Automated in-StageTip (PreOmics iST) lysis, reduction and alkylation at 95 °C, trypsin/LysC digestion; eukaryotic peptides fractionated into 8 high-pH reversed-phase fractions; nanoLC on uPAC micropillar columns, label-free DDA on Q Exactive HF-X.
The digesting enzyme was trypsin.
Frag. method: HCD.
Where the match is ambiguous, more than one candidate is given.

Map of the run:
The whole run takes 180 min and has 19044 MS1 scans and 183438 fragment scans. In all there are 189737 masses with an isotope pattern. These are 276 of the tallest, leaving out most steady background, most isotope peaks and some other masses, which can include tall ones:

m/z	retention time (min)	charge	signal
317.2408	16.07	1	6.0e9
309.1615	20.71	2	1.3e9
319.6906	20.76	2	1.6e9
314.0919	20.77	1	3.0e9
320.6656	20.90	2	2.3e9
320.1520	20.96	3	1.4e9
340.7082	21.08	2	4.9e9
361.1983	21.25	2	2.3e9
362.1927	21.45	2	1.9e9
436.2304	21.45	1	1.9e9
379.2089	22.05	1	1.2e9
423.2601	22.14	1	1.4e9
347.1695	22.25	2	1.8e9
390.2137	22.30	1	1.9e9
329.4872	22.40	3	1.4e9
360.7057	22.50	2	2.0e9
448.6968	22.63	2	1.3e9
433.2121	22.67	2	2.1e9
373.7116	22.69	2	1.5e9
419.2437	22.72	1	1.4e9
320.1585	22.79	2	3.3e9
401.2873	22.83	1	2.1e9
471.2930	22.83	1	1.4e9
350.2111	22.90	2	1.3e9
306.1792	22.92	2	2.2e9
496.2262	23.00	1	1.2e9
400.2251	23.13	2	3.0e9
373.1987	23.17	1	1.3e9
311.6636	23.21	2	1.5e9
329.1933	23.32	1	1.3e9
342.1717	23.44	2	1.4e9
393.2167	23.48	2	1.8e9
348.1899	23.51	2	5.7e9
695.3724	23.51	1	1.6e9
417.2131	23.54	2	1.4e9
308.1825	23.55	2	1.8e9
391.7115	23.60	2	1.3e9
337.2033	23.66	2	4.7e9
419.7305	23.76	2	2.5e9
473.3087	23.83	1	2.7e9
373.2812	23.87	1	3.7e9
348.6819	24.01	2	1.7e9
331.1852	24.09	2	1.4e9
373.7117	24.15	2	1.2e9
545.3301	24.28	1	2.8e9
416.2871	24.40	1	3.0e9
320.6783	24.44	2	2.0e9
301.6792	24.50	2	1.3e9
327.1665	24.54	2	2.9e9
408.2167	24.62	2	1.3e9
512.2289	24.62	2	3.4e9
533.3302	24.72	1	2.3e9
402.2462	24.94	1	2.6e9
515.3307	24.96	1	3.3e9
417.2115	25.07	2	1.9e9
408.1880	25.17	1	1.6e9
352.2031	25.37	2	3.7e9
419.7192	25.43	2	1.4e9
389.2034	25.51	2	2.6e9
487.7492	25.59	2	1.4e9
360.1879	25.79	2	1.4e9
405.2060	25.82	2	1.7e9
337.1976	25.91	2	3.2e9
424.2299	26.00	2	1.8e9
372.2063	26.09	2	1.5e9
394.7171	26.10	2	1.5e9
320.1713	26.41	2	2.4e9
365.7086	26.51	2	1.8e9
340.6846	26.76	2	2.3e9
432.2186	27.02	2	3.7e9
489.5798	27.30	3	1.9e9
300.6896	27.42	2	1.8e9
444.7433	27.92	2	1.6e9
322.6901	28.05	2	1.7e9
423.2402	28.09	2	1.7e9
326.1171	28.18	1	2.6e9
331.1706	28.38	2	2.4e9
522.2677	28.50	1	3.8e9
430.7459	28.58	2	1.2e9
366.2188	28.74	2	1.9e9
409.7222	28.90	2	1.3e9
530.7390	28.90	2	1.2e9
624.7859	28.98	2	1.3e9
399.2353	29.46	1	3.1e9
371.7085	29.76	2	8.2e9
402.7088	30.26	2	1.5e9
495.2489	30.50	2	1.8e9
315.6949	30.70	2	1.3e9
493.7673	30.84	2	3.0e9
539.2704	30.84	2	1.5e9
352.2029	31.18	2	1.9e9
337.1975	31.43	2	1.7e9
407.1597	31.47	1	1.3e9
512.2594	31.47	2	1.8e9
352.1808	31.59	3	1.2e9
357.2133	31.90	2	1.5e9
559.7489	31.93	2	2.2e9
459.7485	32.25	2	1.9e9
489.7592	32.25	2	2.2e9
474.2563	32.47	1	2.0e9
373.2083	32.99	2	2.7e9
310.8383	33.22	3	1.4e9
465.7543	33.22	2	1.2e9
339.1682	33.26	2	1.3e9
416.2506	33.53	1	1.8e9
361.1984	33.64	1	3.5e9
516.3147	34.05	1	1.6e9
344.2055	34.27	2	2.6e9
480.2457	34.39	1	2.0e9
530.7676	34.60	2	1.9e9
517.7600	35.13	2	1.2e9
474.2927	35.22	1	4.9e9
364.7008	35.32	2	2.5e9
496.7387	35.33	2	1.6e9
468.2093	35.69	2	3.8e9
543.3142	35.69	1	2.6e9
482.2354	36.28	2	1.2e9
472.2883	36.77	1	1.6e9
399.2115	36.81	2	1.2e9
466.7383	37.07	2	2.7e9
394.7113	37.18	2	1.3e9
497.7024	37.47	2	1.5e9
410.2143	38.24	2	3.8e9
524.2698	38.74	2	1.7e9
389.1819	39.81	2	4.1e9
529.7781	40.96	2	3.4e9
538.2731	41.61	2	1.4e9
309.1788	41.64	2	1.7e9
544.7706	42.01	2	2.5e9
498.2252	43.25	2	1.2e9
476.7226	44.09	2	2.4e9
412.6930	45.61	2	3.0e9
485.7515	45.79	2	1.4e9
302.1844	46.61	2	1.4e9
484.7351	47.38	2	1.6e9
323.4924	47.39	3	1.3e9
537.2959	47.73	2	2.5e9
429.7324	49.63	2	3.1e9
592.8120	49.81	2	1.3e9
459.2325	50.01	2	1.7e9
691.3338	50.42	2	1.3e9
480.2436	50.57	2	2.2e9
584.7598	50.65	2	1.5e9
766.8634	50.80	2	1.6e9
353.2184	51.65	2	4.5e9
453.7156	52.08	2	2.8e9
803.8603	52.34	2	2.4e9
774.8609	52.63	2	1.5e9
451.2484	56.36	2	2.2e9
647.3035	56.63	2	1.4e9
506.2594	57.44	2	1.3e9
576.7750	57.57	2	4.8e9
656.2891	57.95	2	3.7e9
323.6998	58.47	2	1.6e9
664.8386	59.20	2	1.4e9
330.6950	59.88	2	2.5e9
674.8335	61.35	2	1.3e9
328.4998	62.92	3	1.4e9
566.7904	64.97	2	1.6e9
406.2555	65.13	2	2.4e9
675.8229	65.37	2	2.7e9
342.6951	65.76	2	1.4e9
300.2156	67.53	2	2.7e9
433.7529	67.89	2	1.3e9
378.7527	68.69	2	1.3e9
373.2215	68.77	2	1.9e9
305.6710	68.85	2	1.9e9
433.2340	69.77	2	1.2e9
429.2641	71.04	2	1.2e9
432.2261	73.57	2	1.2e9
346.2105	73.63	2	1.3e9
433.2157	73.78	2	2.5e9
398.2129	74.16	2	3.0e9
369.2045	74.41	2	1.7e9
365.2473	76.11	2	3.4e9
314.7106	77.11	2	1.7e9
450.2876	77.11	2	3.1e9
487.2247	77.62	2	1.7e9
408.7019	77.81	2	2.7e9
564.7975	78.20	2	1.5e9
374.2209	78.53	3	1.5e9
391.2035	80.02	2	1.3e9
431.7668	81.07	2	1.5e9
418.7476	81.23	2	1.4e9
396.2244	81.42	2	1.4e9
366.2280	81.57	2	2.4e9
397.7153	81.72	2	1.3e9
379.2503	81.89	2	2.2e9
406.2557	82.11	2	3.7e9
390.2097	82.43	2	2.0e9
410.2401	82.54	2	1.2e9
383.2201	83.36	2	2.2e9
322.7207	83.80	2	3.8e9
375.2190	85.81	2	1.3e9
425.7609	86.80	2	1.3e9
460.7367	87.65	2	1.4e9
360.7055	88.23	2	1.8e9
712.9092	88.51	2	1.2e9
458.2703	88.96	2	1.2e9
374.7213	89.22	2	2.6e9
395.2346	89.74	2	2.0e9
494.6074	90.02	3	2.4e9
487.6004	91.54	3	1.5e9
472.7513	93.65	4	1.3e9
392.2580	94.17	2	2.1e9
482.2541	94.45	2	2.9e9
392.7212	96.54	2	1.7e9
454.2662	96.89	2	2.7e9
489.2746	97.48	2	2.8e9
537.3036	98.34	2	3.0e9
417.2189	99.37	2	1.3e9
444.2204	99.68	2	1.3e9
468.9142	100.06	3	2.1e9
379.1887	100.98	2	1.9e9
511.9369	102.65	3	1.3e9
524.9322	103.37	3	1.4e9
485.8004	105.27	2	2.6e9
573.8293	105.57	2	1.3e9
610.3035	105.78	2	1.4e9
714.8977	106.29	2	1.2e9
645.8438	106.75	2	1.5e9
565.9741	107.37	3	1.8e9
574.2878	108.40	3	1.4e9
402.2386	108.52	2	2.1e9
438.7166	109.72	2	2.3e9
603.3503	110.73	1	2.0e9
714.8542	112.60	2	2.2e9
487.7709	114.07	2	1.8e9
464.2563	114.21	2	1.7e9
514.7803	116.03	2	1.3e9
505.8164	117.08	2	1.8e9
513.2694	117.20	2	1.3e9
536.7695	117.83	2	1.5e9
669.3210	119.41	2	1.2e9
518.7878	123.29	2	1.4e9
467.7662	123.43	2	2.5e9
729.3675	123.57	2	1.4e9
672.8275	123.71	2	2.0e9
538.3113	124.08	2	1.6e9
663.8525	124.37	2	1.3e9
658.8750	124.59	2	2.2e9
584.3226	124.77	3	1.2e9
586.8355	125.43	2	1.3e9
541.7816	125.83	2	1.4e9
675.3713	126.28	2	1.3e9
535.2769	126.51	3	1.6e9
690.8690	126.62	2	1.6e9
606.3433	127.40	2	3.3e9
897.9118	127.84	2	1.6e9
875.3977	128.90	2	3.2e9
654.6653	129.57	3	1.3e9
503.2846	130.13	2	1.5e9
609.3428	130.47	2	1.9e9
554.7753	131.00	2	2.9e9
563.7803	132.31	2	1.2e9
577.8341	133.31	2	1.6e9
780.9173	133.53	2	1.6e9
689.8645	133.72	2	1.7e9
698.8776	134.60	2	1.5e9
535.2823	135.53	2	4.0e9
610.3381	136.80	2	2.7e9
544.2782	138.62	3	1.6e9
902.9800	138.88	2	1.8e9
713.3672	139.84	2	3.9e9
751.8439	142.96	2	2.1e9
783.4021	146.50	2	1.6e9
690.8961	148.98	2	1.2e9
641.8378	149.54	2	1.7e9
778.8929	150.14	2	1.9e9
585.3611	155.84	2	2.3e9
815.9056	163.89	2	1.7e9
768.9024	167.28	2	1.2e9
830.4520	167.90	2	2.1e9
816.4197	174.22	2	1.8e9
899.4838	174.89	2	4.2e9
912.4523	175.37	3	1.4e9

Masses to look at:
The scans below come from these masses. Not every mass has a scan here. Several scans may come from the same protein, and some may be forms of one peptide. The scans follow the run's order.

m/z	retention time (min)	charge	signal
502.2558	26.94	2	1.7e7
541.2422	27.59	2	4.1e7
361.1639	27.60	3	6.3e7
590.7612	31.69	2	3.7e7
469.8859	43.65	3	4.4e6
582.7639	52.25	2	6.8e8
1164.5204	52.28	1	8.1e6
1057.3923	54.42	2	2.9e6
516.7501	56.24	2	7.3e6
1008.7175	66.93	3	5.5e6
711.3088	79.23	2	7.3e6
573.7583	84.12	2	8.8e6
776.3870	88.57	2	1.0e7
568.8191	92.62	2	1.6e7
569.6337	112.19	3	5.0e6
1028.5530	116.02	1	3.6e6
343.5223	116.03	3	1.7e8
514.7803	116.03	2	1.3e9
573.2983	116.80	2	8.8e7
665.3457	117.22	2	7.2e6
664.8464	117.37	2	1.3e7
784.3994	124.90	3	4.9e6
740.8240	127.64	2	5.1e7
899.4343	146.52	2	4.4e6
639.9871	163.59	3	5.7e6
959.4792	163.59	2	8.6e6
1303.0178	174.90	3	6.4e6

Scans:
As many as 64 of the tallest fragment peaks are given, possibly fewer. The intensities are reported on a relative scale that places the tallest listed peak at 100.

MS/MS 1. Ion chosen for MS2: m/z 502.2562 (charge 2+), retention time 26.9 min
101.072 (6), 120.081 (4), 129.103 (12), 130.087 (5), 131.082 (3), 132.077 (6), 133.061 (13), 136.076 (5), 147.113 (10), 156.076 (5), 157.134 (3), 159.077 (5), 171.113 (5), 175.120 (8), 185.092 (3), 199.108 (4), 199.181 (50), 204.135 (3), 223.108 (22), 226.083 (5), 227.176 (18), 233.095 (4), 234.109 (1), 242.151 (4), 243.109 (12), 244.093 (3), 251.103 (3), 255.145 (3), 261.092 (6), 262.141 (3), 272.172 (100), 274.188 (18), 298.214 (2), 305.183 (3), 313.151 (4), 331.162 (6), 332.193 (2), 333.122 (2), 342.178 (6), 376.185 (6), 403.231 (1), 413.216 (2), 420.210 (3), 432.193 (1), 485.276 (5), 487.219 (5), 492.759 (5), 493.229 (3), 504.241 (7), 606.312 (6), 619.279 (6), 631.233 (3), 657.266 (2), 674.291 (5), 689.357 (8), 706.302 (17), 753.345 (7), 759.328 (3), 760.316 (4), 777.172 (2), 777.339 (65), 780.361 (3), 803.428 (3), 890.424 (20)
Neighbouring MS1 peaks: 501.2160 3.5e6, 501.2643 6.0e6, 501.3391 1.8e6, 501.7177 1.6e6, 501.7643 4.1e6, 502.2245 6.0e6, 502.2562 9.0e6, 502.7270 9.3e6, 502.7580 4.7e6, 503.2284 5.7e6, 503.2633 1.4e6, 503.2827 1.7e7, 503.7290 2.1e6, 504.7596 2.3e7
Proposed sequence: ILASDQNDK, probability 0.99
Source protein: Lamin-B2 (LMNB2, A0A3Q2U596)
What each peak is: 101.072 immonium Q, 129.103 y1-H2O, 130.087 y1-NH3, 147.113 y1, 199.181 a2, 227.176 b2, 262.141 y2, 298.214 b3, 376.185 y3, 487.219 y4-NH3, 504.241 y4, 706.302 y6, 759.328 y7-H2O, 760.316 y7-NH3, 777.339 y7, 890.424 y8

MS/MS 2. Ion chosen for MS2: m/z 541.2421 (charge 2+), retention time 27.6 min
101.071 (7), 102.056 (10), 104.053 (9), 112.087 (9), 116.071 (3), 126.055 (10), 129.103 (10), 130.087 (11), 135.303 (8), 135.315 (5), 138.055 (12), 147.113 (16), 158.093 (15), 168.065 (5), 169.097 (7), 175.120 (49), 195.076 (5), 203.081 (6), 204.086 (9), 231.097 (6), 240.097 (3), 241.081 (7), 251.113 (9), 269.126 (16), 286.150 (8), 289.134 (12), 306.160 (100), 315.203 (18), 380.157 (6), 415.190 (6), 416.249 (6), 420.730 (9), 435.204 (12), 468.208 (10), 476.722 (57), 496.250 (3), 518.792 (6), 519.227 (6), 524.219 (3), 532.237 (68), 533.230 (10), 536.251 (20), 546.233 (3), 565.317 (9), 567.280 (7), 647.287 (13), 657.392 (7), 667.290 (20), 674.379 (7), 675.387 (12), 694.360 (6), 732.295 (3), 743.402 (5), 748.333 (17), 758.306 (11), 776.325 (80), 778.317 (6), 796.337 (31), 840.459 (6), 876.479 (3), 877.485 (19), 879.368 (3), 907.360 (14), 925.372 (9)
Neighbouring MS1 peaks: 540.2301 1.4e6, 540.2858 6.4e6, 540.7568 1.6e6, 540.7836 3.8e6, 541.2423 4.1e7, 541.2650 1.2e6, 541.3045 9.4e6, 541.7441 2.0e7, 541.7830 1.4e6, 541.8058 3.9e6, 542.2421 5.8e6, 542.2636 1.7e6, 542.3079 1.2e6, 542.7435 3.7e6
Proposed sequence: EREMTEMR, probability 0.99
Source protein: Lamin-B2 (LMNB2, A0A3Q2U596)
What each peak is: 102.056 a1, 104.053 immonium M, 112.087 immonium R-NH3, 158.093 y1-NH3, 175.120 y1, 231.097 int. TE, 269.126 b2-NH3, 286.150 b2, 289.134 y2-NH3, 306.160 y2, 380.157 b6-NH3++, 415.190 b3, 435.204 y3, 468.208 y7-NH3++, 476.722 y7++, 519.227 y4-NH3, 532.237 p-H2O++, 536.251 y4, 546.233 b4, 647.287 b5, 667.290 y5, 748.333 a6, 758.306 b6-H2O, 776.325 b6, 778.317 y6-H2O, 796.337 y6, 879.368 a7, 907.360 b7

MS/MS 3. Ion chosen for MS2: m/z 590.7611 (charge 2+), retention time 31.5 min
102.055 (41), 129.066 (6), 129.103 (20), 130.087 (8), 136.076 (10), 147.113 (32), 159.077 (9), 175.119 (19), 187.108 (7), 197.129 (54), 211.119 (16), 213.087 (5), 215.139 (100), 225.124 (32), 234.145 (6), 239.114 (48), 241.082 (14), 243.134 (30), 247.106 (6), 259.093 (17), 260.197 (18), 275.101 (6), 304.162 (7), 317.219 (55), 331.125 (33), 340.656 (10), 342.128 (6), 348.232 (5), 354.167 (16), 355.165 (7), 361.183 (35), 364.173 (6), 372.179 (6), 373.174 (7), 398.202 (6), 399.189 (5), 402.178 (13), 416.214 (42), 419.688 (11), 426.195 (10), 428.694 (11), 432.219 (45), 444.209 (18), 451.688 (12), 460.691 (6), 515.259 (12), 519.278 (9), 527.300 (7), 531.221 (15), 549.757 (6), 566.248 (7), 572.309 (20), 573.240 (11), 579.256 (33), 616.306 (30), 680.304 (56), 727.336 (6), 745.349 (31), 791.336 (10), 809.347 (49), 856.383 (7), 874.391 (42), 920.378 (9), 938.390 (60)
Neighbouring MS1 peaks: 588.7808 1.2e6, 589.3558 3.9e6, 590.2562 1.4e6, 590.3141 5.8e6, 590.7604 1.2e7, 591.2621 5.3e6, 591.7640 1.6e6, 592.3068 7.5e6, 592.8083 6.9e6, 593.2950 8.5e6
Proposed sequence: ELEETM[Oxidation]AGER, probability 0.99
Source protein: Lamin-B2 (LMNB2, A0A3Q2U596)
What each peak is: 102.055 a1, 129.066 int. AG, 175.119 y1, 215.139 a2, 225.124 b2-H2O, 241.082 int. EE-H2O, 243.134 b2, 259.093 int. EE, 304.162 y2, 340.656 y6++, 354.167 b3-H2O, 361.183 y3, 372.179 b3, 432.219 y4, 460.691 y8-H2O++, 515.259 y5-CH4SO, 579.256 y5, 616.306 y6-CH4SO, 680.304 y6, 745.349 y7-CH4SO, 791.336 y7-H2O, 809.347 y7, 874.391 y8-CH4SO, 920.378 y8-H2O, 938.390 y8

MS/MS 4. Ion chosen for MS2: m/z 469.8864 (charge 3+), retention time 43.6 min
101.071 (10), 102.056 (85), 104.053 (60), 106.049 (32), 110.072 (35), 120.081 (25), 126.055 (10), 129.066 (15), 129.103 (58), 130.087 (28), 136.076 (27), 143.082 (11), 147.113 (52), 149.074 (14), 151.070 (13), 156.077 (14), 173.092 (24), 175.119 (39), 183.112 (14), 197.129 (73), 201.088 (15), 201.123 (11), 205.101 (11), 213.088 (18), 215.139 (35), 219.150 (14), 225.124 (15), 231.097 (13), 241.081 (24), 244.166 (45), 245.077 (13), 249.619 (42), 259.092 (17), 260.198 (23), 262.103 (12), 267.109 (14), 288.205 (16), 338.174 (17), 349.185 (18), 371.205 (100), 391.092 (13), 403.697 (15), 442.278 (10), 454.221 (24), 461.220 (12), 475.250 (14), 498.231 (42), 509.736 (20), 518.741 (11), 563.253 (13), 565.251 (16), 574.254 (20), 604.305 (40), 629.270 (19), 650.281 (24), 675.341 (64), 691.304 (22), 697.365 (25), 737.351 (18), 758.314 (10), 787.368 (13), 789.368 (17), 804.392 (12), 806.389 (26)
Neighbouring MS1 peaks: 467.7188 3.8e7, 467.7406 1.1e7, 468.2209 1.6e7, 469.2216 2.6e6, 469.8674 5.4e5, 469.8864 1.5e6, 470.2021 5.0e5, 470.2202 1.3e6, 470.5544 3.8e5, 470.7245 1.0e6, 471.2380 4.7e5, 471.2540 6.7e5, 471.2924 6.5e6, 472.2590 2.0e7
Proposed sequence: ELEETMAGERDK, probability 0.99
Source protein: Lamin-B2 (LMNB2, A0A3Q2U596)
What each peak is: 102.056 a1, 104.053 immonium M, 129.103 y1-H2O, 130.087 y1-NH3, 147.113 y1, 215.139 a2, 225.124 b2-H2O, 338.174 y6++, 403.697 y7++, 454.221 y8++, 509.736 y9-H2O++, 518.741 y9++, 565.251 b10-NH3++, 574.254 y10-H2O++, 604.305 y5, 675.341 y6, 789.368 y7-NH3, 806.389 y7

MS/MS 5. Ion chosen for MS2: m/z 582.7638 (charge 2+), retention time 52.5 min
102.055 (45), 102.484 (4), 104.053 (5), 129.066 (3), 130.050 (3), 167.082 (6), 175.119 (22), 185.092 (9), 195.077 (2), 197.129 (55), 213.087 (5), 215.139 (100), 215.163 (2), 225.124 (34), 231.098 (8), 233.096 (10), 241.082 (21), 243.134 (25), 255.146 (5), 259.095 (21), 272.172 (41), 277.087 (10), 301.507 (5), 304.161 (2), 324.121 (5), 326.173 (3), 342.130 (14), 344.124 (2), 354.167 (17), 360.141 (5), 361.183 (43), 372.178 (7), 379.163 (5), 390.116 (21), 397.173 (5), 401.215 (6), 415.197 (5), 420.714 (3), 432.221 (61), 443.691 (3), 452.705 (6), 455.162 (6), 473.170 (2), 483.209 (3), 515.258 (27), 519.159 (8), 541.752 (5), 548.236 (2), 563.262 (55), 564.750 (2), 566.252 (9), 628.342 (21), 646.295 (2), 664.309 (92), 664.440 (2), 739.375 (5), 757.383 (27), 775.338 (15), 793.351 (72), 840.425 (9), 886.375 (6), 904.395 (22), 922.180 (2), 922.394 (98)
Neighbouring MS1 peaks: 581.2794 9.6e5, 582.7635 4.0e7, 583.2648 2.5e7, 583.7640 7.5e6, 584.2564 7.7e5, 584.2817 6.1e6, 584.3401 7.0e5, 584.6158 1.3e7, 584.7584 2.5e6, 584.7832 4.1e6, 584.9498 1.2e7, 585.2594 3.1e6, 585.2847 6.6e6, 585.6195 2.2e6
Against scan 3, the neutral mass is about 15.99 Da lighter. Recurring here: scan 3's b2, b3, y1, y2, y3 and y4. Shifted by that mass: that scan's y5 to 563.262, y6 to 664.309, y7 to 793.351, y8 to 922.394.
Proposed sequence: ELEETMAGER, probability 0.99
Source protein: Lamin-B2 (LMNB2, A0A3Q2U596)
What each peak is: 102.055 a1, 104.053 immonium M, 129.066 int. AG, 175.119 y1, 213.087 int. ET-H2O, 215.139 a2, 225.124 b2-H2O, 231.098 int. ET, 233.096 int. TM, 241.082 int. EE-H2O, 243.134 b2, 259.095 int. EE, 304.161 y2, 342.130 int. EET-H2O, 354.167 b3-H2O, 360.141 int. EET, 361.183 y3, 372.178 b3, 415.197 y4-NH3, 432.221 y4, 483.209 b4-H2O, 563.262 y5, 646.295 y6-H2O, 664.309 y6, 775.338 y7-H2O, 793.351 y7, 922.394 y8

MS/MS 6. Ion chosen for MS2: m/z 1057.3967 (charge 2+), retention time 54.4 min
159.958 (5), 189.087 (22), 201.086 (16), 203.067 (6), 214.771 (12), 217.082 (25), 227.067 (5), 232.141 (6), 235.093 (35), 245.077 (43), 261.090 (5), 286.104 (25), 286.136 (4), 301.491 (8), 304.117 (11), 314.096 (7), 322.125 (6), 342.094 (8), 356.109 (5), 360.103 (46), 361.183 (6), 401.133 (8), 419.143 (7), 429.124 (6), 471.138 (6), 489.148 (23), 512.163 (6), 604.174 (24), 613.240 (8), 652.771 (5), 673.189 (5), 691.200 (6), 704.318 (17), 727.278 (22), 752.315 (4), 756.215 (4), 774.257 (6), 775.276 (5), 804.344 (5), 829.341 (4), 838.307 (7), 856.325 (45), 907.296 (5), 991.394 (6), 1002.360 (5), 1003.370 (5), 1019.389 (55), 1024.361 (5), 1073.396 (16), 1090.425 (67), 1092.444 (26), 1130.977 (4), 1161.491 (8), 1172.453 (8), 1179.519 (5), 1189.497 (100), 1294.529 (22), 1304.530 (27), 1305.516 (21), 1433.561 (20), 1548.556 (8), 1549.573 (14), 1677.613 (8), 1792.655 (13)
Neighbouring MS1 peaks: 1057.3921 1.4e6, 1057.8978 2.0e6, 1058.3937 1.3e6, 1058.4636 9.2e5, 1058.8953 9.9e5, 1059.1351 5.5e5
Proposed sequence: METNHNEYAVDEDEDSTD, probability 0.99
Source protein: F-box only protein 3 (FBXO3, A0A8V1A7K2)
What each peak is: 189.087 int. ST, 203.067 int. DS, 217.082 y2-H2O, 227.067 int. DE-H2O, 235.093 y2, 245.077 int. DE, 261.090 b2, 304.117 y3-H2O, 322.125 y3, 342.094 int. DED-H2O, 360.103 int. DED, 419.143 y4-H2O, 489.148 int. DEDE, 613.240 b5, 652.771 b11++, 727.278 b6, 838.307 b7-H2O, 856.325 b7, 991.394 a8, 1002.360 b8-NH3, 1003.370 b8-NH3 13C, 1019.389 b8, 1024.361 y9, 1073.396 b9-NH3, 1090.425 b9, 1161.491 a10, 1172.453 b10-NH3, 1189.497 b10, 1304.530 b11, 1433.561 b12, 1677.613 b14, 1792.655 b15

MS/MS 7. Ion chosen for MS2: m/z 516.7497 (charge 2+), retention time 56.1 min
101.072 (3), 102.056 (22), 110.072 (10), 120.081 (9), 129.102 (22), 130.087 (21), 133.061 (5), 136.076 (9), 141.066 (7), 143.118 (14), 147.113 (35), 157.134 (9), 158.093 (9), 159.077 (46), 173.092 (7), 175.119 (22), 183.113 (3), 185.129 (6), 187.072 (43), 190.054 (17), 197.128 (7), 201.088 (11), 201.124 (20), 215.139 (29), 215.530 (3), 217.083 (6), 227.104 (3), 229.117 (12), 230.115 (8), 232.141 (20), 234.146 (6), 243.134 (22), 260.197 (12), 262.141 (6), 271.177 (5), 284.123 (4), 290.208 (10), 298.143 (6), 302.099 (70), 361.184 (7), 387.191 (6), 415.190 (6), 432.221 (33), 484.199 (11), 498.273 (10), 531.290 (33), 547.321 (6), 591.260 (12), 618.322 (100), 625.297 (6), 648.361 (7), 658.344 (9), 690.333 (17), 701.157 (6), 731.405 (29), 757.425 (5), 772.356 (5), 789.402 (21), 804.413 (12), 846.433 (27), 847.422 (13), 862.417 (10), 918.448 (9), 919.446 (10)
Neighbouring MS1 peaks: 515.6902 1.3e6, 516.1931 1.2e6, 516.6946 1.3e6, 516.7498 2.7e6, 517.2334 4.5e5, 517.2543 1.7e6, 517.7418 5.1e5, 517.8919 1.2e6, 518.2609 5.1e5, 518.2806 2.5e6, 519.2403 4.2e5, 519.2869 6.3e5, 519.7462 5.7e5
Proposed sequence: DADLSVAQ[Deamidated]GR, probability 0.99
Source protein: Lamin-B2 (LMNB2, A0A3Q2U596)
What each peak is: 158.093 y1-NH3, 159.077 a2, 173.092 int. AQ[Deamidated]-CO, 175.119 y1, 183.113 int. LS-H2O, 187.072 b2, 201.088 int. AQ[Deamidated], 201.124 int. LS, 229.117 int. DL, 232.141 y2, 302.099 b3, 361.184 y3, 387.191 int. ADLS, 432.221 y4, 531.290 y5, 618.322 y6, 731.405 y7, 846.433 y8

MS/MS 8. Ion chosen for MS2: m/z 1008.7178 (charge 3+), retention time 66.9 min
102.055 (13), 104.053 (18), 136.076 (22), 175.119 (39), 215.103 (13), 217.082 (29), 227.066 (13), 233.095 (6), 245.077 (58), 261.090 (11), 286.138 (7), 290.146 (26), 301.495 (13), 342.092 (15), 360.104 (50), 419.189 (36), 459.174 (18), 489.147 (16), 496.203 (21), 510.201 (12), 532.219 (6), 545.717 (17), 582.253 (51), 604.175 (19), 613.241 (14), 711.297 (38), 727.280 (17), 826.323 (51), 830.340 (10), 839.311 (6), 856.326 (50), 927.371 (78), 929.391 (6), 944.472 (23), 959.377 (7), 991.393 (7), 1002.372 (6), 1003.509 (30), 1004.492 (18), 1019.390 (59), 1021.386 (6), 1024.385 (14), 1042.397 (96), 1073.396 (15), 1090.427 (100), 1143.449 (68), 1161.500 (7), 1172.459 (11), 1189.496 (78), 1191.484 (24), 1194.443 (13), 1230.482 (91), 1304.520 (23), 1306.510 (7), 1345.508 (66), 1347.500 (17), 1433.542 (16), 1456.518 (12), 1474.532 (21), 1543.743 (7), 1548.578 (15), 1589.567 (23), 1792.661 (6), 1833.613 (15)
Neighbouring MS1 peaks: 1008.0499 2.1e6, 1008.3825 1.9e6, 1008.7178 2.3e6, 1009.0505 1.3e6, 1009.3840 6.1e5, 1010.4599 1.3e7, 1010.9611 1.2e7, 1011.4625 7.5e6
Proposed sequence: METNHNEYAVDEDEDSTDTDEYEDR with an M+2 precursor, probability 0.99
Source protein: F-box only protein 3 (FBXO3, A0A8V1A7K2)
What each peak is: 102.055 immonium E, 104.053 immonium M, 136.076 immonium Y, 175.119 y1, 215.103 int. VD, 217.082 int. TD, 227.066 int. DE-H2O, 233.095 a2, 245.077 int. DE, 261.090 b2, 286.138 int. AVD, 290.146 y2, 342.092 int. DED-H2O, 360.104 int. DED, 419.189 y3, 459.174 int. VDED, 489.147 int. DEDE, 510.201 b8++, 545.717 b9++, 582.253 y4, 613.241 b5, 711.297 y5, 727.280 b6, 826.323 y6, 856.326 b7, 927.371 y7, 991.393 a8, 1002.372 y17++, 1019.390 b8, 1024.385 y8-H2O, 1042.397 y8, 1073.396 b9-NH3, 1090.427 b9, 1143.449 y9, 1161.500 a10, 1172.459 b10-NH3, 1189.496 b10, 1230.482 y10, 1304.520 b11, 1345.508 y11, 1474.532 y12, 1548.578 b13, 1589.567 y13, 1792.661 b15

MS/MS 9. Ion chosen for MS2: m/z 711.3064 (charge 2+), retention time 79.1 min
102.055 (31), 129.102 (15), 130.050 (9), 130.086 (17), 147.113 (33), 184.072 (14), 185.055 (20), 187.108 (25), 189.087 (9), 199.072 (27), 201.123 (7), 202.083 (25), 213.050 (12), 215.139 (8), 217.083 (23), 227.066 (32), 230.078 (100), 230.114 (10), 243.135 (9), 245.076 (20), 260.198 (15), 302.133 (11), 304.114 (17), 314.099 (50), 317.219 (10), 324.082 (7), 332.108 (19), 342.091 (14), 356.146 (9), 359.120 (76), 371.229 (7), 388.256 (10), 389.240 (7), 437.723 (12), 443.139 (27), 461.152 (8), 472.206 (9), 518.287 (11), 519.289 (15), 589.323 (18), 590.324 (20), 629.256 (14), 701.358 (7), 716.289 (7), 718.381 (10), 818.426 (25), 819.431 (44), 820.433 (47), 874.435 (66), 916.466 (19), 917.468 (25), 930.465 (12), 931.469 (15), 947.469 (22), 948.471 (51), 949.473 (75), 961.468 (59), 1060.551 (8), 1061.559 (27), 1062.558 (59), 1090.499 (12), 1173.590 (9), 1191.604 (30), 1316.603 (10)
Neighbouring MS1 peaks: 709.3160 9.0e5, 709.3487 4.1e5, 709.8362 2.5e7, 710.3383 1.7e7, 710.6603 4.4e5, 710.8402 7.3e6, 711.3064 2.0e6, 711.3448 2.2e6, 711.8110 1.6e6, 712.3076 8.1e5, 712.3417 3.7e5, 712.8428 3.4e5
Proposed sequence: [Acetyl]-SDSESPEEMAAVK, probability 0.99
Source protein: Sp1 transcription factor (SP1, A0A8V0ZX83)
What each peak is: 102.055 a1, 129.102 y1-H2O, 130.050 b1, 130.086 y1-NH3, 147.113 y1, 217.083 a2, 227.066 b2-H2O, 245.076 b2, 304.114 a3, 314.099 b3-H2O, 317.219 y3, 332.108 b3, 356.146 int. PEE, 371.229 y4-NH3, 388.256 y4, 437.723 y8++, 443.139 b4-H2O, 461.152 b4, 629.256 int. PEEMAA, 874.435 y8, 961.468 y9, 1090.499 y10
Probably co-isolated: NDELETQAEELK, charge 2, m/z 709.84; its peaks: 230.078 b2, 260.198 y2, 359.120 b3, 389.240 y3, 472.206 b4, 589.323 y5, 818.426 y7, 947.469 y8, 1060.551 y9

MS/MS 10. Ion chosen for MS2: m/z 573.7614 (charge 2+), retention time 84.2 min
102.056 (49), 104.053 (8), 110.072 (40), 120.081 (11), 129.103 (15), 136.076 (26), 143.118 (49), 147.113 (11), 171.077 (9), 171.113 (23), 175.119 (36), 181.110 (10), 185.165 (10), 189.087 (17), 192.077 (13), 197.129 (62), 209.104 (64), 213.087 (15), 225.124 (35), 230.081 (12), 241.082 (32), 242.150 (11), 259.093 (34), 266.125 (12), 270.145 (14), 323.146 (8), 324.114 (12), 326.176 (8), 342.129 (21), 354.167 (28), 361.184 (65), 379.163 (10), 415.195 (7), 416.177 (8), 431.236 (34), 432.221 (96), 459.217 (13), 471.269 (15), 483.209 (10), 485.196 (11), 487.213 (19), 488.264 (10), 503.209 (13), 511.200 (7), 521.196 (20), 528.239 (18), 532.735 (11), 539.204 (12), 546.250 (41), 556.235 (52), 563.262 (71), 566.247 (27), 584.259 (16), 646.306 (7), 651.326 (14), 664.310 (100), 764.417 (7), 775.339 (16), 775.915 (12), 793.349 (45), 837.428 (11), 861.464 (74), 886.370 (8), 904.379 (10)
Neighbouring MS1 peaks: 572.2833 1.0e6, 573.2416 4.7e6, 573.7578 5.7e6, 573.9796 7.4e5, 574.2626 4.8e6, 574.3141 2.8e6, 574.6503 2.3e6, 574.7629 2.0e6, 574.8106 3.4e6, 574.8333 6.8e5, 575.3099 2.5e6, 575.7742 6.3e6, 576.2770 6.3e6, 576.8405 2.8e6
Against scan 5, this peptide measures about 18.00 Da lighter. Recurring here: scan 5's y1, y3, y4, y5, y6 and y7. Moved by the same mass: scan 5's b3 to 354.167, y8 to 904.379.
Proposed sequence: ELE[Dehydrated]ETMAGER, probability 0.80; else E[Dehydrated]LEETMAGER, probability 0.10
Positional isomers that this scan does not fully resolve.
Source protein: Lamin-B2 (LMNB2, A0A3Q2U596)
What each peak is (top candidate): 102.056 a1, 104.053 immonium M, 175.119 y1, 213.087 int. E[Dehydrated]E-CO, 225.124 b2-H2O, 241.082 int. E[Dehydrated]E, 342.129 int. E[Dehydrated]ET, 354.167 b3, 361.184 y3, 415.195 y4-NH3, 432.221 y4, 483.209 b4, 563.262 y5, 566.247 b5-H2O, 584.259 b5, 664.310 y6, 775.339 y7-H2O, 793.349 y7, 886.370 y8-H2O, 904.379 y8

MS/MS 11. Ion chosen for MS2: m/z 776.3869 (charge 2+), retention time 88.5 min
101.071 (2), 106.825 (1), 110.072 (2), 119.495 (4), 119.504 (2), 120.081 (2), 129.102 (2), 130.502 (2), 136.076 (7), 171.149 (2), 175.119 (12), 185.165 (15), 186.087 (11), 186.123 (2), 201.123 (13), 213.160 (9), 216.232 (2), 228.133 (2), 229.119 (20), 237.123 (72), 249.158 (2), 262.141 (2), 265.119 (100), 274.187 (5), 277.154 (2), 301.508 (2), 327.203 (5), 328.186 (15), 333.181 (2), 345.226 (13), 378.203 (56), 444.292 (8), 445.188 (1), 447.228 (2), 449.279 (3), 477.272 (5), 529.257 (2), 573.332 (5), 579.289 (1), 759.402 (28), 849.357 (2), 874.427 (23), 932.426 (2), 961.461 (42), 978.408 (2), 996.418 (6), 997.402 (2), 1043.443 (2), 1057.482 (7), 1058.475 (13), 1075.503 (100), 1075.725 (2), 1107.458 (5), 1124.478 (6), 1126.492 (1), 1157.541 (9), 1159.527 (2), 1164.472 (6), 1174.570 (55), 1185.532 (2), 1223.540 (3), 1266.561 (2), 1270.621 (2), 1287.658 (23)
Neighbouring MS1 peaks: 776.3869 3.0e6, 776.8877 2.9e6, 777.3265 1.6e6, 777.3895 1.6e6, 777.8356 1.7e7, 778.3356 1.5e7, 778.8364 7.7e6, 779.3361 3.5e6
Proposed sequence: TYLVNSDGEEVAVR, probability 0.99
Source protein: Lamin-B2 (LMNB2, A0A3Q2U596)
What each peak is: 136.076 immonium Y, 175.119 y1, 185.165 int. LV-CO, 201.123 int. EV-CO, 213.160 int. LV, 229.119 int. EV, 237.123 a2, 249.158 int. YL-CO, 265.119 b2, 274.187 y2, 277.154 int. YL, 327.203 int. LVN, 345.226 y3, 378.203 b3, 444.292 y4, 449.279 a4, 477.272 b4, 573.332 y5, 759.402 y7, 874.427 y8, 961.461 y9, 1058.475 y10-NH3, 1075.503 y10, 1157.541 y11-NH3, 1174.570 y11, 1270.621 y12-NH3, 1287.658 y12

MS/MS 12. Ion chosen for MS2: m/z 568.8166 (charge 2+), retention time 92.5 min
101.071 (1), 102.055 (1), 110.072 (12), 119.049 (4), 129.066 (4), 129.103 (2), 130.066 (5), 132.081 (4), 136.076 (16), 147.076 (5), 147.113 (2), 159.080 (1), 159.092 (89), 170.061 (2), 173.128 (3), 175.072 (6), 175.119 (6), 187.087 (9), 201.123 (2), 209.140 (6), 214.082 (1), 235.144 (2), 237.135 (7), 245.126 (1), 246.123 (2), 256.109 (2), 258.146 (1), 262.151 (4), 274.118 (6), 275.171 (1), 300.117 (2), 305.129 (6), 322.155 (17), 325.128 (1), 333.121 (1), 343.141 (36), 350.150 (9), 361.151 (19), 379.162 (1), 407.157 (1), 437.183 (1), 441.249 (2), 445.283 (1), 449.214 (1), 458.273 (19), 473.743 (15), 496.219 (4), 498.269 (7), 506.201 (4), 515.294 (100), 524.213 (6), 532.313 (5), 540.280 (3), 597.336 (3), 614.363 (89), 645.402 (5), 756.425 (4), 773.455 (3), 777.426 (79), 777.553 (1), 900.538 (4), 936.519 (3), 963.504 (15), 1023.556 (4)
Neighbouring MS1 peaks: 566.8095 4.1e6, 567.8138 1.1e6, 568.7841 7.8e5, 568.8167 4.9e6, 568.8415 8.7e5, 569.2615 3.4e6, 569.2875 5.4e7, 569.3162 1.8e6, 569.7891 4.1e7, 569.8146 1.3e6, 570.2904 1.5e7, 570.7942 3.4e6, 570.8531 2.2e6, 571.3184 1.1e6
Proposed sequence: LSYQLSGLQK, probability 0.90
Source protein: Lamin-B2 (LMNB2, A0A3Q2U596)
What each peak is: 101.071 immonium Q, 129.103 y1-H2O, 136.076 immonium Y, 147.113 y1, 173.128 a2, 201.123 b2, 258.146 y2-NH3, 275.171 y2, 445.283 y4, 532.313 y5, 645.402 y6, 756.425 y7-NH3, 773.455 y7, 936.519 y8, 1023.556 y9

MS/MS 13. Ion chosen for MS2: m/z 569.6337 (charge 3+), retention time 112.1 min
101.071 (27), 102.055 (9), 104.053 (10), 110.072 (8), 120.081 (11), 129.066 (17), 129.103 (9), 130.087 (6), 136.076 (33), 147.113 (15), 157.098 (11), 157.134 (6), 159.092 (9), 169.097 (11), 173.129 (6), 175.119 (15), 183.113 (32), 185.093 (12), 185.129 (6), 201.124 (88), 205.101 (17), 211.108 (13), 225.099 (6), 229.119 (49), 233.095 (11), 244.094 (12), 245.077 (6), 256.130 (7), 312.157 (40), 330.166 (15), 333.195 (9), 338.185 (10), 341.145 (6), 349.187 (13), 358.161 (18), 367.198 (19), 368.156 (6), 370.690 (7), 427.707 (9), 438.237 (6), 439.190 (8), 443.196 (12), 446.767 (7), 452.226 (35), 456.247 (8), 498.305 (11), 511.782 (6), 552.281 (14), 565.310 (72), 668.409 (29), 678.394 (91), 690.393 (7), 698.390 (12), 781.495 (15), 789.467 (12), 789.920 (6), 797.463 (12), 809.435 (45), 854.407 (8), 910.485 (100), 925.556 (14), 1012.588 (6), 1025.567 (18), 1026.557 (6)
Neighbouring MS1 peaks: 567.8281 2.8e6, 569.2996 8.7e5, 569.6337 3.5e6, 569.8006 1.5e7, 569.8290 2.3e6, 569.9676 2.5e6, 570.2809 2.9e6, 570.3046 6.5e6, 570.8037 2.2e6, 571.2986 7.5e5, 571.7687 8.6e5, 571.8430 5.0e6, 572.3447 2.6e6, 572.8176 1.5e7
Proposed sequence: GADAGVSHSPPSVLVWK, probability 0.85
Source protein: Lamin-B2 (LMNB2, A0A3Q2U596)
What each peak is: 101.071 a2, 110.072 immonium H, 129.066 b2, 129.103 y1-H2O, 130.087 y1-NH3, 147.113 y1, 159.092 immonium W, 244.094 b3, 333.195 y2, 789.920 y15++, 925.556 y8, 1012.588 y9

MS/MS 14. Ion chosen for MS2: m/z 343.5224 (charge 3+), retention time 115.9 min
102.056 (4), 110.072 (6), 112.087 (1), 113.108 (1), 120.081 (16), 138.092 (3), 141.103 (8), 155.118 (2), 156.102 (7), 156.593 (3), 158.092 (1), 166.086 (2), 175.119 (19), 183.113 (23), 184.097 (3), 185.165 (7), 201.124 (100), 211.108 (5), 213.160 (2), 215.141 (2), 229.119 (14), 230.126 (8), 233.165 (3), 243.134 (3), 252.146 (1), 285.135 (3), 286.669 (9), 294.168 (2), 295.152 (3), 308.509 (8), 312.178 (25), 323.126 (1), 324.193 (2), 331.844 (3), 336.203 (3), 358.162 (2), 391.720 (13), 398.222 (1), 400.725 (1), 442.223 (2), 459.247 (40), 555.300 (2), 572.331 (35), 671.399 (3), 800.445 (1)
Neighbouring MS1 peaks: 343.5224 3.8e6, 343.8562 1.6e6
Proposed sequence: DLEVLFHR, probability 0.99
Source protein: Lamin-B2 (LMNB2, A0A3Q2U596)
What each peak is: 102.056 immonium E, 110.072 immonium H, 112.087 immonium R-NH3, 120.081 immonium F, 156.593 y2++, 158.092 y1-NH3, 175.119 y1, 185.165 int. VL-CO, 201.124 a2, 211.108 b2-H2O, 213.160 int. VL, 215.141 int. LE-CO, 229.119 b2, 230.126 y3++, 243.134 int. LE, 285.135 int. FH, 286.669 y4++, 294.168 y2-H2O, 295.152 y2-NH3, 312.178 y2, 336.203 y5++, 358.162 b3, 391.720 y6-H2O++, 398.222 int. LFH, 400.725 y6++, 442.223 y3-NH3, 459.247 y3, 555.300 y4-NH3, 572.331 y4, 671.399 y5, 800.445 y6

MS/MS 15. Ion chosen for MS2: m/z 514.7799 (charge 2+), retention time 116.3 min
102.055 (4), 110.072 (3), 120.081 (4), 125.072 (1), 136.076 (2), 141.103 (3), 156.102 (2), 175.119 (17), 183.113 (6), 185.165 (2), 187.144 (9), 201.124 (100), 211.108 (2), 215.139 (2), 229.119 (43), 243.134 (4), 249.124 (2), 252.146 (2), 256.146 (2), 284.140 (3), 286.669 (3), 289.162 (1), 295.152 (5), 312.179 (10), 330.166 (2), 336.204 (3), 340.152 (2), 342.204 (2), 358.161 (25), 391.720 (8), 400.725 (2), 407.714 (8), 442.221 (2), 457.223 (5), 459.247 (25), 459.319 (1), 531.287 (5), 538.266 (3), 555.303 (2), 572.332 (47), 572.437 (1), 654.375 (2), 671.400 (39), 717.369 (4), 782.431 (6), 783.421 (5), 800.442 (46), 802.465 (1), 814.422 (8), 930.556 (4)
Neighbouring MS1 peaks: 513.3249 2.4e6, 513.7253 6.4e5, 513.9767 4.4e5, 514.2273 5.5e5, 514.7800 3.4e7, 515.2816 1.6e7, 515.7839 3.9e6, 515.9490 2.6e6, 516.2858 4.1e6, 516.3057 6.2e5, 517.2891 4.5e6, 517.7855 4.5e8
Same neutral mass as scan 14, at another charge and at about the same time. The peaks in common include that scan's y2, y3, y4, y4++, y5, y5++, y6 and y6++.
Proposed sequence: DLEVLFHR, probability 0.99
Source protein: Lamin-B2 (LMNB2, A0A3Q2U596)
What each peak is: 102.055 immonium E, 110.072 immonium H, 120.081 immonium F, 175.119 y1, 201.124 a2, 211.108 b2-H2O, 215.139 int. LE-CO, 229.119 b2, 243.134 int. LE, 286.669 y4++, 295.152 y2-NH3, 312.179 y2, 330.166 a3, 336.204 y5++, 340.152 b3-H2O, 342.204 int. LEV, 358.161 b3, 391.720 y6-H2O++, 400.725 y6++, 442.221 y3-NH3, 459.247 y3, 555.303 y4-NH3, 572.332 y4, 654.375 y5-NH3, 671.400 y5, 782.431 y6-H2O, 783.421 y6-NH3, 800.442 y6

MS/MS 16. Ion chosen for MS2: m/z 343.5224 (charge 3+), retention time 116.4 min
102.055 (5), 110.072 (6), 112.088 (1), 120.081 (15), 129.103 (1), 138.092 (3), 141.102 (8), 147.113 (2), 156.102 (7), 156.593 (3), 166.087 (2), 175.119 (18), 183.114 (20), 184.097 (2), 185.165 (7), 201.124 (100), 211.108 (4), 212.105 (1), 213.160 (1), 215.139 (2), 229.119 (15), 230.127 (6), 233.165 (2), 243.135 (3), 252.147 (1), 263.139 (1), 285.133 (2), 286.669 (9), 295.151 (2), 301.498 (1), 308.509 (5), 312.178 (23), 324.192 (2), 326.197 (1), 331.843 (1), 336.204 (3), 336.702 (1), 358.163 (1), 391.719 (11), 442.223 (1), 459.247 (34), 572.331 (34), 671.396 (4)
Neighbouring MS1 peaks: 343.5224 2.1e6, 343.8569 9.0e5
The same precursor as scan 14. Shared peaks include scan 14's y2, y2++, y3, y3++, y4, y4++, y5 and y5++.
Proposed sequence: DLEVLFHR, probability 0.99
Source protein: Lamin-B2 (LMNB2, A0A3Q2U596)
What each peak is: 102.055 immonium E, 110.072 immonium H, 112.088 immonium R-NH3, 120.081 immonium F, 156.593 y2++, 175.119 y1, 185.165 int. VL-CO, 201.124 a2, 211.108 b2-H2O, 213.160 int. VL, 215.139 int. LE-CO, 229.119 b2, 230.127 y3++, 243.135 int. LE, 285.133 int. FH, 286.669 y4++, 295.151 y2-NH3, 312.178 y2, 336.204 y5++, 358.163 b3, 391.719 y6-H2O++, 442.223 y3-NH3, 459.247 y3, 572.331 y4, 671.396 y5

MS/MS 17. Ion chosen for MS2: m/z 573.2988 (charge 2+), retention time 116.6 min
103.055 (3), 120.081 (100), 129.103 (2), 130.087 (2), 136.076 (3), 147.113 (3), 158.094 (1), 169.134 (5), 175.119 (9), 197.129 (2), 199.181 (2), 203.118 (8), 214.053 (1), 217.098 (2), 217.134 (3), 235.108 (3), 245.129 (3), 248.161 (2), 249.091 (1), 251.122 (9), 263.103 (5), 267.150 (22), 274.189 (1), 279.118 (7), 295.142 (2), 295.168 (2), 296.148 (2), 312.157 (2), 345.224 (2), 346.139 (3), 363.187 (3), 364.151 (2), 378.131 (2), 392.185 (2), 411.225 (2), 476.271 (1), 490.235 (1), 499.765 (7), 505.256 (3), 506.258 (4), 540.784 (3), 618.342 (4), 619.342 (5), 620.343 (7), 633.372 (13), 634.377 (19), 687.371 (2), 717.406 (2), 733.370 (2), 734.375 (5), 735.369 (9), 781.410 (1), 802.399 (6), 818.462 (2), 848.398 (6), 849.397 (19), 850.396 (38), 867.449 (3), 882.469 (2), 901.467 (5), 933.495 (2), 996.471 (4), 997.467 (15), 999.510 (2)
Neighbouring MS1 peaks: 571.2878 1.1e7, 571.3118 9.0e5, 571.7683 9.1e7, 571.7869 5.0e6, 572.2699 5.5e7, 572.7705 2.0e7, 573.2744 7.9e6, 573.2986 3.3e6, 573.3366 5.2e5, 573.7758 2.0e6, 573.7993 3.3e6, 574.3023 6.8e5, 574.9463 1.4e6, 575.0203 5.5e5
Proposed sequence: FPVDIYYTK, probability 0.99
Source protein: Pre-mRNA-splicing factor ATP-dependent RNA helicase DHX16 isoform X1 (dhx16, A0AC58HA99, Danio rerio)
What each peak is: 120.081 immonium F, 129.103 y1-H2O, 130.087 y1-NH3, 136.076 immonium Y, 147.113 y1, 217.134 a2, 245.129 b2, 248.161 y2, 312.157 int. PVD, 392.185 int. DIY, 411.225 y3, 499.765 y8++, 687.371 y5, 735.369 b6, 802.399 y6, 901.467 y7
Probably co-isolated: FFDDLC[Carbamidomethyl]AVR, charge 2, m/z 571.76; its peaks: 175.119 y1, 274.189 y2, 295.142 b2, 345.224 y3, 505.256 y4, 618.342 y5, 733.370 y6, 848.398 y7

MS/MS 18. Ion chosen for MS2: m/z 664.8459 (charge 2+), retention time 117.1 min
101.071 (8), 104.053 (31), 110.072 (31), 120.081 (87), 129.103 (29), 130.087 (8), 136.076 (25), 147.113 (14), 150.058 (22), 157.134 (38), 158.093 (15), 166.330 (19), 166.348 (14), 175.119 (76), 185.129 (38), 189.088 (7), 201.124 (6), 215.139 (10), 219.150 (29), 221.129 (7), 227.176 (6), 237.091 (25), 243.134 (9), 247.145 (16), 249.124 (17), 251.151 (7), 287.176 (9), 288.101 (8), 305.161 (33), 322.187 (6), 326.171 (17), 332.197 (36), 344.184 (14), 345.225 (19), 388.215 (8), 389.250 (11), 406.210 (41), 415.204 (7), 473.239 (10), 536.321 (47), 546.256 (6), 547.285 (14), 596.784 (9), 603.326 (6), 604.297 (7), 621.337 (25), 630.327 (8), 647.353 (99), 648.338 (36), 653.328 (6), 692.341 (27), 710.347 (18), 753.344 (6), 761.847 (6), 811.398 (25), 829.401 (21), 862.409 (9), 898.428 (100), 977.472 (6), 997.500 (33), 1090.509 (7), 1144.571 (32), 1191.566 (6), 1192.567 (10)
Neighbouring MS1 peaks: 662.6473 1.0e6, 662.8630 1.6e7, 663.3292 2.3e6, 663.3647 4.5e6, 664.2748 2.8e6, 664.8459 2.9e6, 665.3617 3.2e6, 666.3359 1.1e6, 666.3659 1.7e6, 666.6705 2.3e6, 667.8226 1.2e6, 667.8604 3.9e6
Proposed sequence: AIFVSTYSDLGR, probability 0.99
Source protein: F-box only protein 3 (FBXO3, A0A8V1A7K2)
What each peak is: 120.081 immonium F, 136.076 immonium Y, 157.134 a2, 158.093 y1-NH3, 175.119 y1, 185.129 b2, 189.088 int. ST, 219.150 int. FV-CO, 247.145 int. FV, 332.197 b3, 345.225 y3, 547.285 y5, 692.341 y6-H2O, 710.347 y6, 811.398 y7, 898.428 y8, 997.500 y9, 1144.571 y10

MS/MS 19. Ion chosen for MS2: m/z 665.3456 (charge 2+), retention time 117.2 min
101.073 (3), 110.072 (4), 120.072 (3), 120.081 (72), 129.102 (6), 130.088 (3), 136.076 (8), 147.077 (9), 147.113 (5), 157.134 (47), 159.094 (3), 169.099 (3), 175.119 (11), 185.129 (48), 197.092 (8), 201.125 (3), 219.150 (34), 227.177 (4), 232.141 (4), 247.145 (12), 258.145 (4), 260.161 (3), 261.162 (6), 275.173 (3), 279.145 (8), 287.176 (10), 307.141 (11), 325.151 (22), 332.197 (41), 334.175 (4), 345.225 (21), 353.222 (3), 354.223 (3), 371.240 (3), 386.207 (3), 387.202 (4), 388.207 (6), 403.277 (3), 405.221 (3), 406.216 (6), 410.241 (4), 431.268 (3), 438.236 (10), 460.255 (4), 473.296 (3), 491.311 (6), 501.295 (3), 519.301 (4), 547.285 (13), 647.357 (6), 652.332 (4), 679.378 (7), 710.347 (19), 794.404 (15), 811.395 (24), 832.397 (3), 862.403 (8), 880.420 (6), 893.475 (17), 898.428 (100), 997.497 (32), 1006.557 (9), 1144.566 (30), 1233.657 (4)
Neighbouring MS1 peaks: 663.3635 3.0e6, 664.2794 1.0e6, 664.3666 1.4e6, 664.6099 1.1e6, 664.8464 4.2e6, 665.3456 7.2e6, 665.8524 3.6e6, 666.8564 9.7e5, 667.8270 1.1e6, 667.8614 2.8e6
Proposed sequence: AIFVSTYSDLGR with an M+1 precursor, probability 0.99
Source protein: F-box only protein 3 (FBXO3, A0A8V1A7K2)
What each peak is: 120.081 immonium F, 136.076 immonium Y, 157.134 a2, 175.119 y1, 185.129 b2, 219.150 int. FV-CO, 232.141 y2, 247.145 int. FV, 261.162 int. IF, 332.197 b3, 334.175 int. FVS, 345.225 y3, 431.268 b4, 460.255 y4, 547.285 y5, 710.347 y6, 811.395 y7, 880.420 y8-H2O, 898.428 y8, 997.497 y9, 1144.566 y10

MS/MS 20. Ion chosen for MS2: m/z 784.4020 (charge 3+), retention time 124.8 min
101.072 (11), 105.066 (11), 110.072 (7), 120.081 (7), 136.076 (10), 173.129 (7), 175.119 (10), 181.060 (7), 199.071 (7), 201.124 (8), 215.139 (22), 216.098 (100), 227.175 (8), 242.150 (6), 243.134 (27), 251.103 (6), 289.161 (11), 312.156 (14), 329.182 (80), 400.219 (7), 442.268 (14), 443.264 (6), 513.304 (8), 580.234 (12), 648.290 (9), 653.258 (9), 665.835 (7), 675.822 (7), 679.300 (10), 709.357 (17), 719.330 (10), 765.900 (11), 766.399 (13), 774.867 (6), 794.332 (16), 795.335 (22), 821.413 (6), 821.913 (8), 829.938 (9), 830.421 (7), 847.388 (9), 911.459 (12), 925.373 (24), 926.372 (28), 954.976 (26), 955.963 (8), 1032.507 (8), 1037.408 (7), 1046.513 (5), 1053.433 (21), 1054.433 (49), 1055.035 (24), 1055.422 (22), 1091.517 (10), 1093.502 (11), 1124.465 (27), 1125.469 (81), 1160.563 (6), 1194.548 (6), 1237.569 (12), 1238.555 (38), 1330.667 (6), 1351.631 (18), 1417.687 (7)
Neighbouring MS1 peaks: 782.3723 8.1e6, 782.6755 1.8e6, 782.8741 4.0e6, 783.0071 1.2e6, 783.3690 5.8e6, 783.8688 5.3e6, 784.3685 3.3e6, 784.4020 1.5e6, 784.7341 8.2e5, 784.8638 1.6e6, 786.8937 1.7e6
Proposed sequence: IESLSYQLSGLQK[Carbamidomethyl]QASAAEDR, probability 0.80; else LESLSYQLSGLQK[Carbamidomethyl]QASAAEDR, probability 0.10
Mass alone cannot separate the I and L versions.
Source protein: Lamin-B2 (LMNB2, A0A3Q2U596)
What each peak is (top candidate): 101.072 immonium Q, 136.076 immonium Y, 175.119 y1, 215.139 a2, 243.134 b2, 312.156 b3-H2O, 329.182 int. QLS, 648.290 y6, 665.835 y12++, 709.357 y13++, 719.330 y7, 765.900 y14++, 766.399 y14++ 13C, 821.413 b7, 829.938 y15++, 847.388 y8, 911.459 y16++, 954.976 y17++, 1032.507 y9, 1046.513 y19-NH3++, 1055.035 y19++, 1160.563 y10, 1330.667 y12, 1417.687 y13

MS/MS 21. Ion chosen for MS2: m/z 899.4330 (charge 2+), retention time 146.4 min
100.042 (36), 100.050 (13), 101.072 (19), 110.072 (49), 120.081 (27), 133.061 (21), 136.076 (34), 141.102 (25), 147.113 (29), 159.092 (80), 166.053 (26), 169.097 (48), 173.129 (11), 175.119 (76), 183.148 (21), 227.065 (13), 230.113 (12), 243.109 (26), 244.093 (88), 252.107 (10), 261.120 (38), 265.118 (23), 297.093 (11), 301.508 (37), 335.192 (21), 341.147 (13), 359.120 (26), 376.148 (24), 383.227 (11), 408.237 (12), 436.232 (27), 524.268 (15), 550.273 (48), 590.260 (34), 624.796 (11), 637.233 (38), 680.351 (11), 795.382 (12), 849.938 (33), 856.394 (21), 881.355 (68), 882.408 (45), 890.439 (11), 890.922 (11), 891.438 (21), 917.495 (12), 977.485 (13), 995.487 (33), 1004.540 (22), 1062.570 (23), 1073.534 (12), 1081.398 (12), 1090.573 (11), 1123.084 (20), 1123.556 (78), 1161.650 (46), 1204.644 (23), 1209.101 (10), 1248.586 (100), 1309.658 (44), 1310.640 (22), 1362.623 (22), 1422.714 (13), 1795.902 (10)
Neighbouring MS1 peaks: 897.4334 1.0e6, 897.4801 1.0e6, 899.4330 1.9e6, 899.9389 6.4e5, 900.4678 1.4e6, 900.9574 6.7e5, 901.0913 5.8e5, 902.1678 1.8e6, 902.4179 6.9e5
Proposed sequence: ILNAHMDSLQWIDQN, probability 0.99
Source protein: Nuclear pore glycoprotein p62 (NUP62, P37198, Homo sapiens)
What each peak is: 101.072 immonium Q, 110.072 immonium H, 133.061 y1, 159.092 immonium W, 243.109 y2-H2O, 244.093 y2-NH3, 261.120 y2, 359.120 y3-NH3, 376.148 y3, 436.232 int. LNAH, 680.351 b6, 795.382 b7, 882.408 b8, 890.439 p-H2O++, 890.922 p-NH3++, 977.485 b9-H2O, 995.487 b9, 1123.556 b10, 1309.658 b11, 1422.714 b12

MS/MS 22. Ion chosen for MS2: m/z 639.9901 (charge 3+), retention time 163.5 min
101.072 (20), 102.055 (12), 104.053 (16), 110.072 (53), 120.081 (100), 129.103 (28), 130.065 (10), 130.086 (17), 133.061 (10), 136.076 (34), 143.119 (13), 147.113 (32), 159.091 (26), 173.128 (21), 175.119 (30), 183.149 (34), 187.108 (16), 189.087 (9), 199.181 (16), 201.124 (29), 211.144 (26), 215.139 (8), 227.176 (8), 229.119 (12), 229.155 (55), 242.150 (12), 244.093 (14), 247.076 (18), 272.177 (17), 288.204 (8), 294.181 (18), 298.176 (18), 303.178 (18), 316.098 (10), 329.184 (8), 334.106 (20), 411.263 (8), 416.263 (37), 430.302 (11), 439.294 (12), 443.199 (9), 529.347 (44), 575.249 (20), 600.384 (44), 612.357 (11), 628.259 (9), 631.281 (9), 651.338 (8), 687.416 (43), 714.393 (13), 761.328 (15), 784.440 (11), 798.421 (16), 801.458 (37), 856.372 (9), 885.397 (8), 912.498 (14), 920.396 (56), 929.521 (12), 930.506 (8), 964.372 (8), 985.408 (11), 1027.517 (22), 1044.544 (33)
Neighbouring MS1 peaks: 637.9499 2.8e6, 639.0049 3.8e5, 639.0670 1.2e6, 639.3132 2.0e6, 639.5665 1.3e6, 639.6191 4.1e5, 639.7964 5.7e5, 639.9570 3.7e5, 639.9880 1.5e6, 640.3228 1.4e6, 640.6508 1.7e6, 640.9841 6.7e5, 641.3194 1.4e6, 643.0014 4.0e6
Proposed sequence: MDSLQWIDQNSALLQR, probability 0.99
Source protein: Nuclear pore glycoprotein p62 (NUP62, P37198, Homo sapiens)
What each peak is: 101.072 immonium Q, 104.053 immonium M, 159.091 immonium W, 175.119 y1, 247.076 b2, 303.178 y2, 316.098 b3-H2O, 329.184 int. SLQ, 334.106 b3, 416.263 y3, 529.347 y4, 575.249 b5, 600.384 y5, 687.416 y6, 761.328 b6, 784.440 y7-NH3, 801.458 y7, 912.498 y8-NH3, 929.521 y8, 1027.517 y9-NH3, 1044.544 y9

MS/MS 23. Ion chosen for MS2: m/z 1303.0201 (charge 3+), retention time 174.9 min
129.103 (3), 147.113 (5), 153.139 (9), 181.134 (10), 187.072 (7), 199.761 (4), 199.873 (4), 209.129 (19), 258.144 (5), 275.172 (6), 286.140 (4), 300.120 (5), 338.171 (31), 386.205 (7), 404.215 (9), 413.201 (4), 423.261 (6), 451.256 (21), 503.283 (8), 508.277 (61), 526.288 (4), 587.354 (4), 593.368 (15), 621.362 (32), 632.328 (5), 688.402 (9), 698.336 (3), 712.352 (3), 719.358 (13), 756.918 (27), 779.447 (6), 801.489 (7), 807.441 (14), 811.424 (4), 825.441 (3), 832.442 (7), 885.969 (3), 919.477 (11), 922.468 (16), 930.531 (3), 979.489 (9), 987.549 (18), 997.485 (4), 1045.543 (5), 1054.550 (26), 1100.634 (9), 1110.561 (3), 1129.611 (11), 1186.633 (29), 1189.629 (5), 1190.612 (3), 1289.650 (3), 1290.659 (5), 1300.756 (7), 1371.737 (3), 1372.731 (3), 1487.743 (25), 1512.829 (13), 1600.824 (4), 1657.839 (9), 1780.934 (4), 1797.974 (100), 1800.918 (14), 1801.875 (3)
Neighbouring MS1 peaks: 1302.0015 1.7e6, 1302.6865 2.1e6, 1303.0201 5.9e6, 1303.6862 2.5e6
Proposed sequence: unknown

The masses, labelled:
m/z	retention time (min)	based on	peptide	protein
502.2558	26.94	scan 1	ILASDQNDK	LMNB2
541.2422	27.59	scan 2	EREMTEMR	LMNB2
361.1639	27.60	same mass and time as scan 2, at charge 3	EREMTEMR	LMNB2
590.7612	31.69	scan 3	ELEETM[Oxidation]AGER	LMNB2
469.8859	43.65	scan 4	ELEETMAGERDK	LMNB2
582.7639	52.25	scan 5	ELEETMAGER	LMNB2
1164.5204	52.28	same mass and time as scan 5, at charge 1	ELEETMAGER	LMNB2
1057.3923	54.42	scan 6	METNHNEYAVDEDEDSTD	FBXO3
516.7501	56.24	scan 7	DADLSVAQ[Deamidated]GR	LMNB2
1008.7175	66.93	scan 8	METNHNEYAVDEDEDSTDTDEYEDR with an M+2 precursor	FBXO3
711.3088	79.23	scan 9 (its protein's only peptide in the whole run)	[Acetyl]-SDSESPEEMAAVK	SP1 (rests on one peptide)
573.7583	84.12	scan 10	ELE[Dehydrated]ETMAGER (site uncertain)	LMNB2
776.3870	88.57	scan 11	TYLVNSDGEEVAVR	LMNB2
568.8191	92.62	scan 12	LSYQLSGLQK	LMNB2
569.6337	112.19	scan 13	GADAGVSHSPPSVLVWK	LMNB2
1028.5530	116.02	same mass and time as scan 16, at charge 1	DLEVLFHR	LMNB2
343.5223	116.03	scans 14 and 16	DLEVLFHR	LMNB2
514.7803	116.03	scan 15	DLEVLFHR	LMNB2
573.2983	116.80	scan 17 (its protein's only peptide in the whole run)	FPVDIYYTK	dhx16 (rests on one peptide)
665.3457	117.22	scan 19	AIFVSTYSDLGR with an M+1 precursor	FBXO3
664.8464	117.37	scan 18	AIFVSTYSDLGR	FBXO3
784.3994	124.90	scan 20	IESLSYQLSGLQK[Carbamidomethyl]QASAAEDR (I or L uncertain)	LMNB2
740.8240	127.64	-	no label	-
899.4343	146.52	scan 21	ILNAHMDSLQWIDQN	NUP62
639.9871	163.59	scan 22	MDSLQWIDQNSALLQR	NUP62
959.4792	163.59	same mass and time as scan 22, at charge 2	MDSLQWIDQNSALLQR	NUP62
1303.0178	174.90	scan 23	no label	-

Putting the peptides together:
- Scans 1, 2, 3, 4, 5, 7, 10, 11, 12, 13, 14, 15, 16 and 20: 10 peptides of Lamin-B2 (LMNB2, A0A3Q2U596). These scans cover residues 176-185, 188-195, 327-335, 351-371, 374-385, 394-401, 574-590 and 603-616 of its 658 residues.
- Scans 6, 8, 18 and 19: 3 peptides of F-box only protein 3 (FBXO3, A0A8V1A7K2). These scans cover residues 78-89 and 414-438 of its 455 residues.
- Scans 21 and 22: 2 peptides of Nuclear pore glycoprotein p62 (NUP62, P37198, Homo sapiens). These scans cover residues 477-497 of its 522 residues.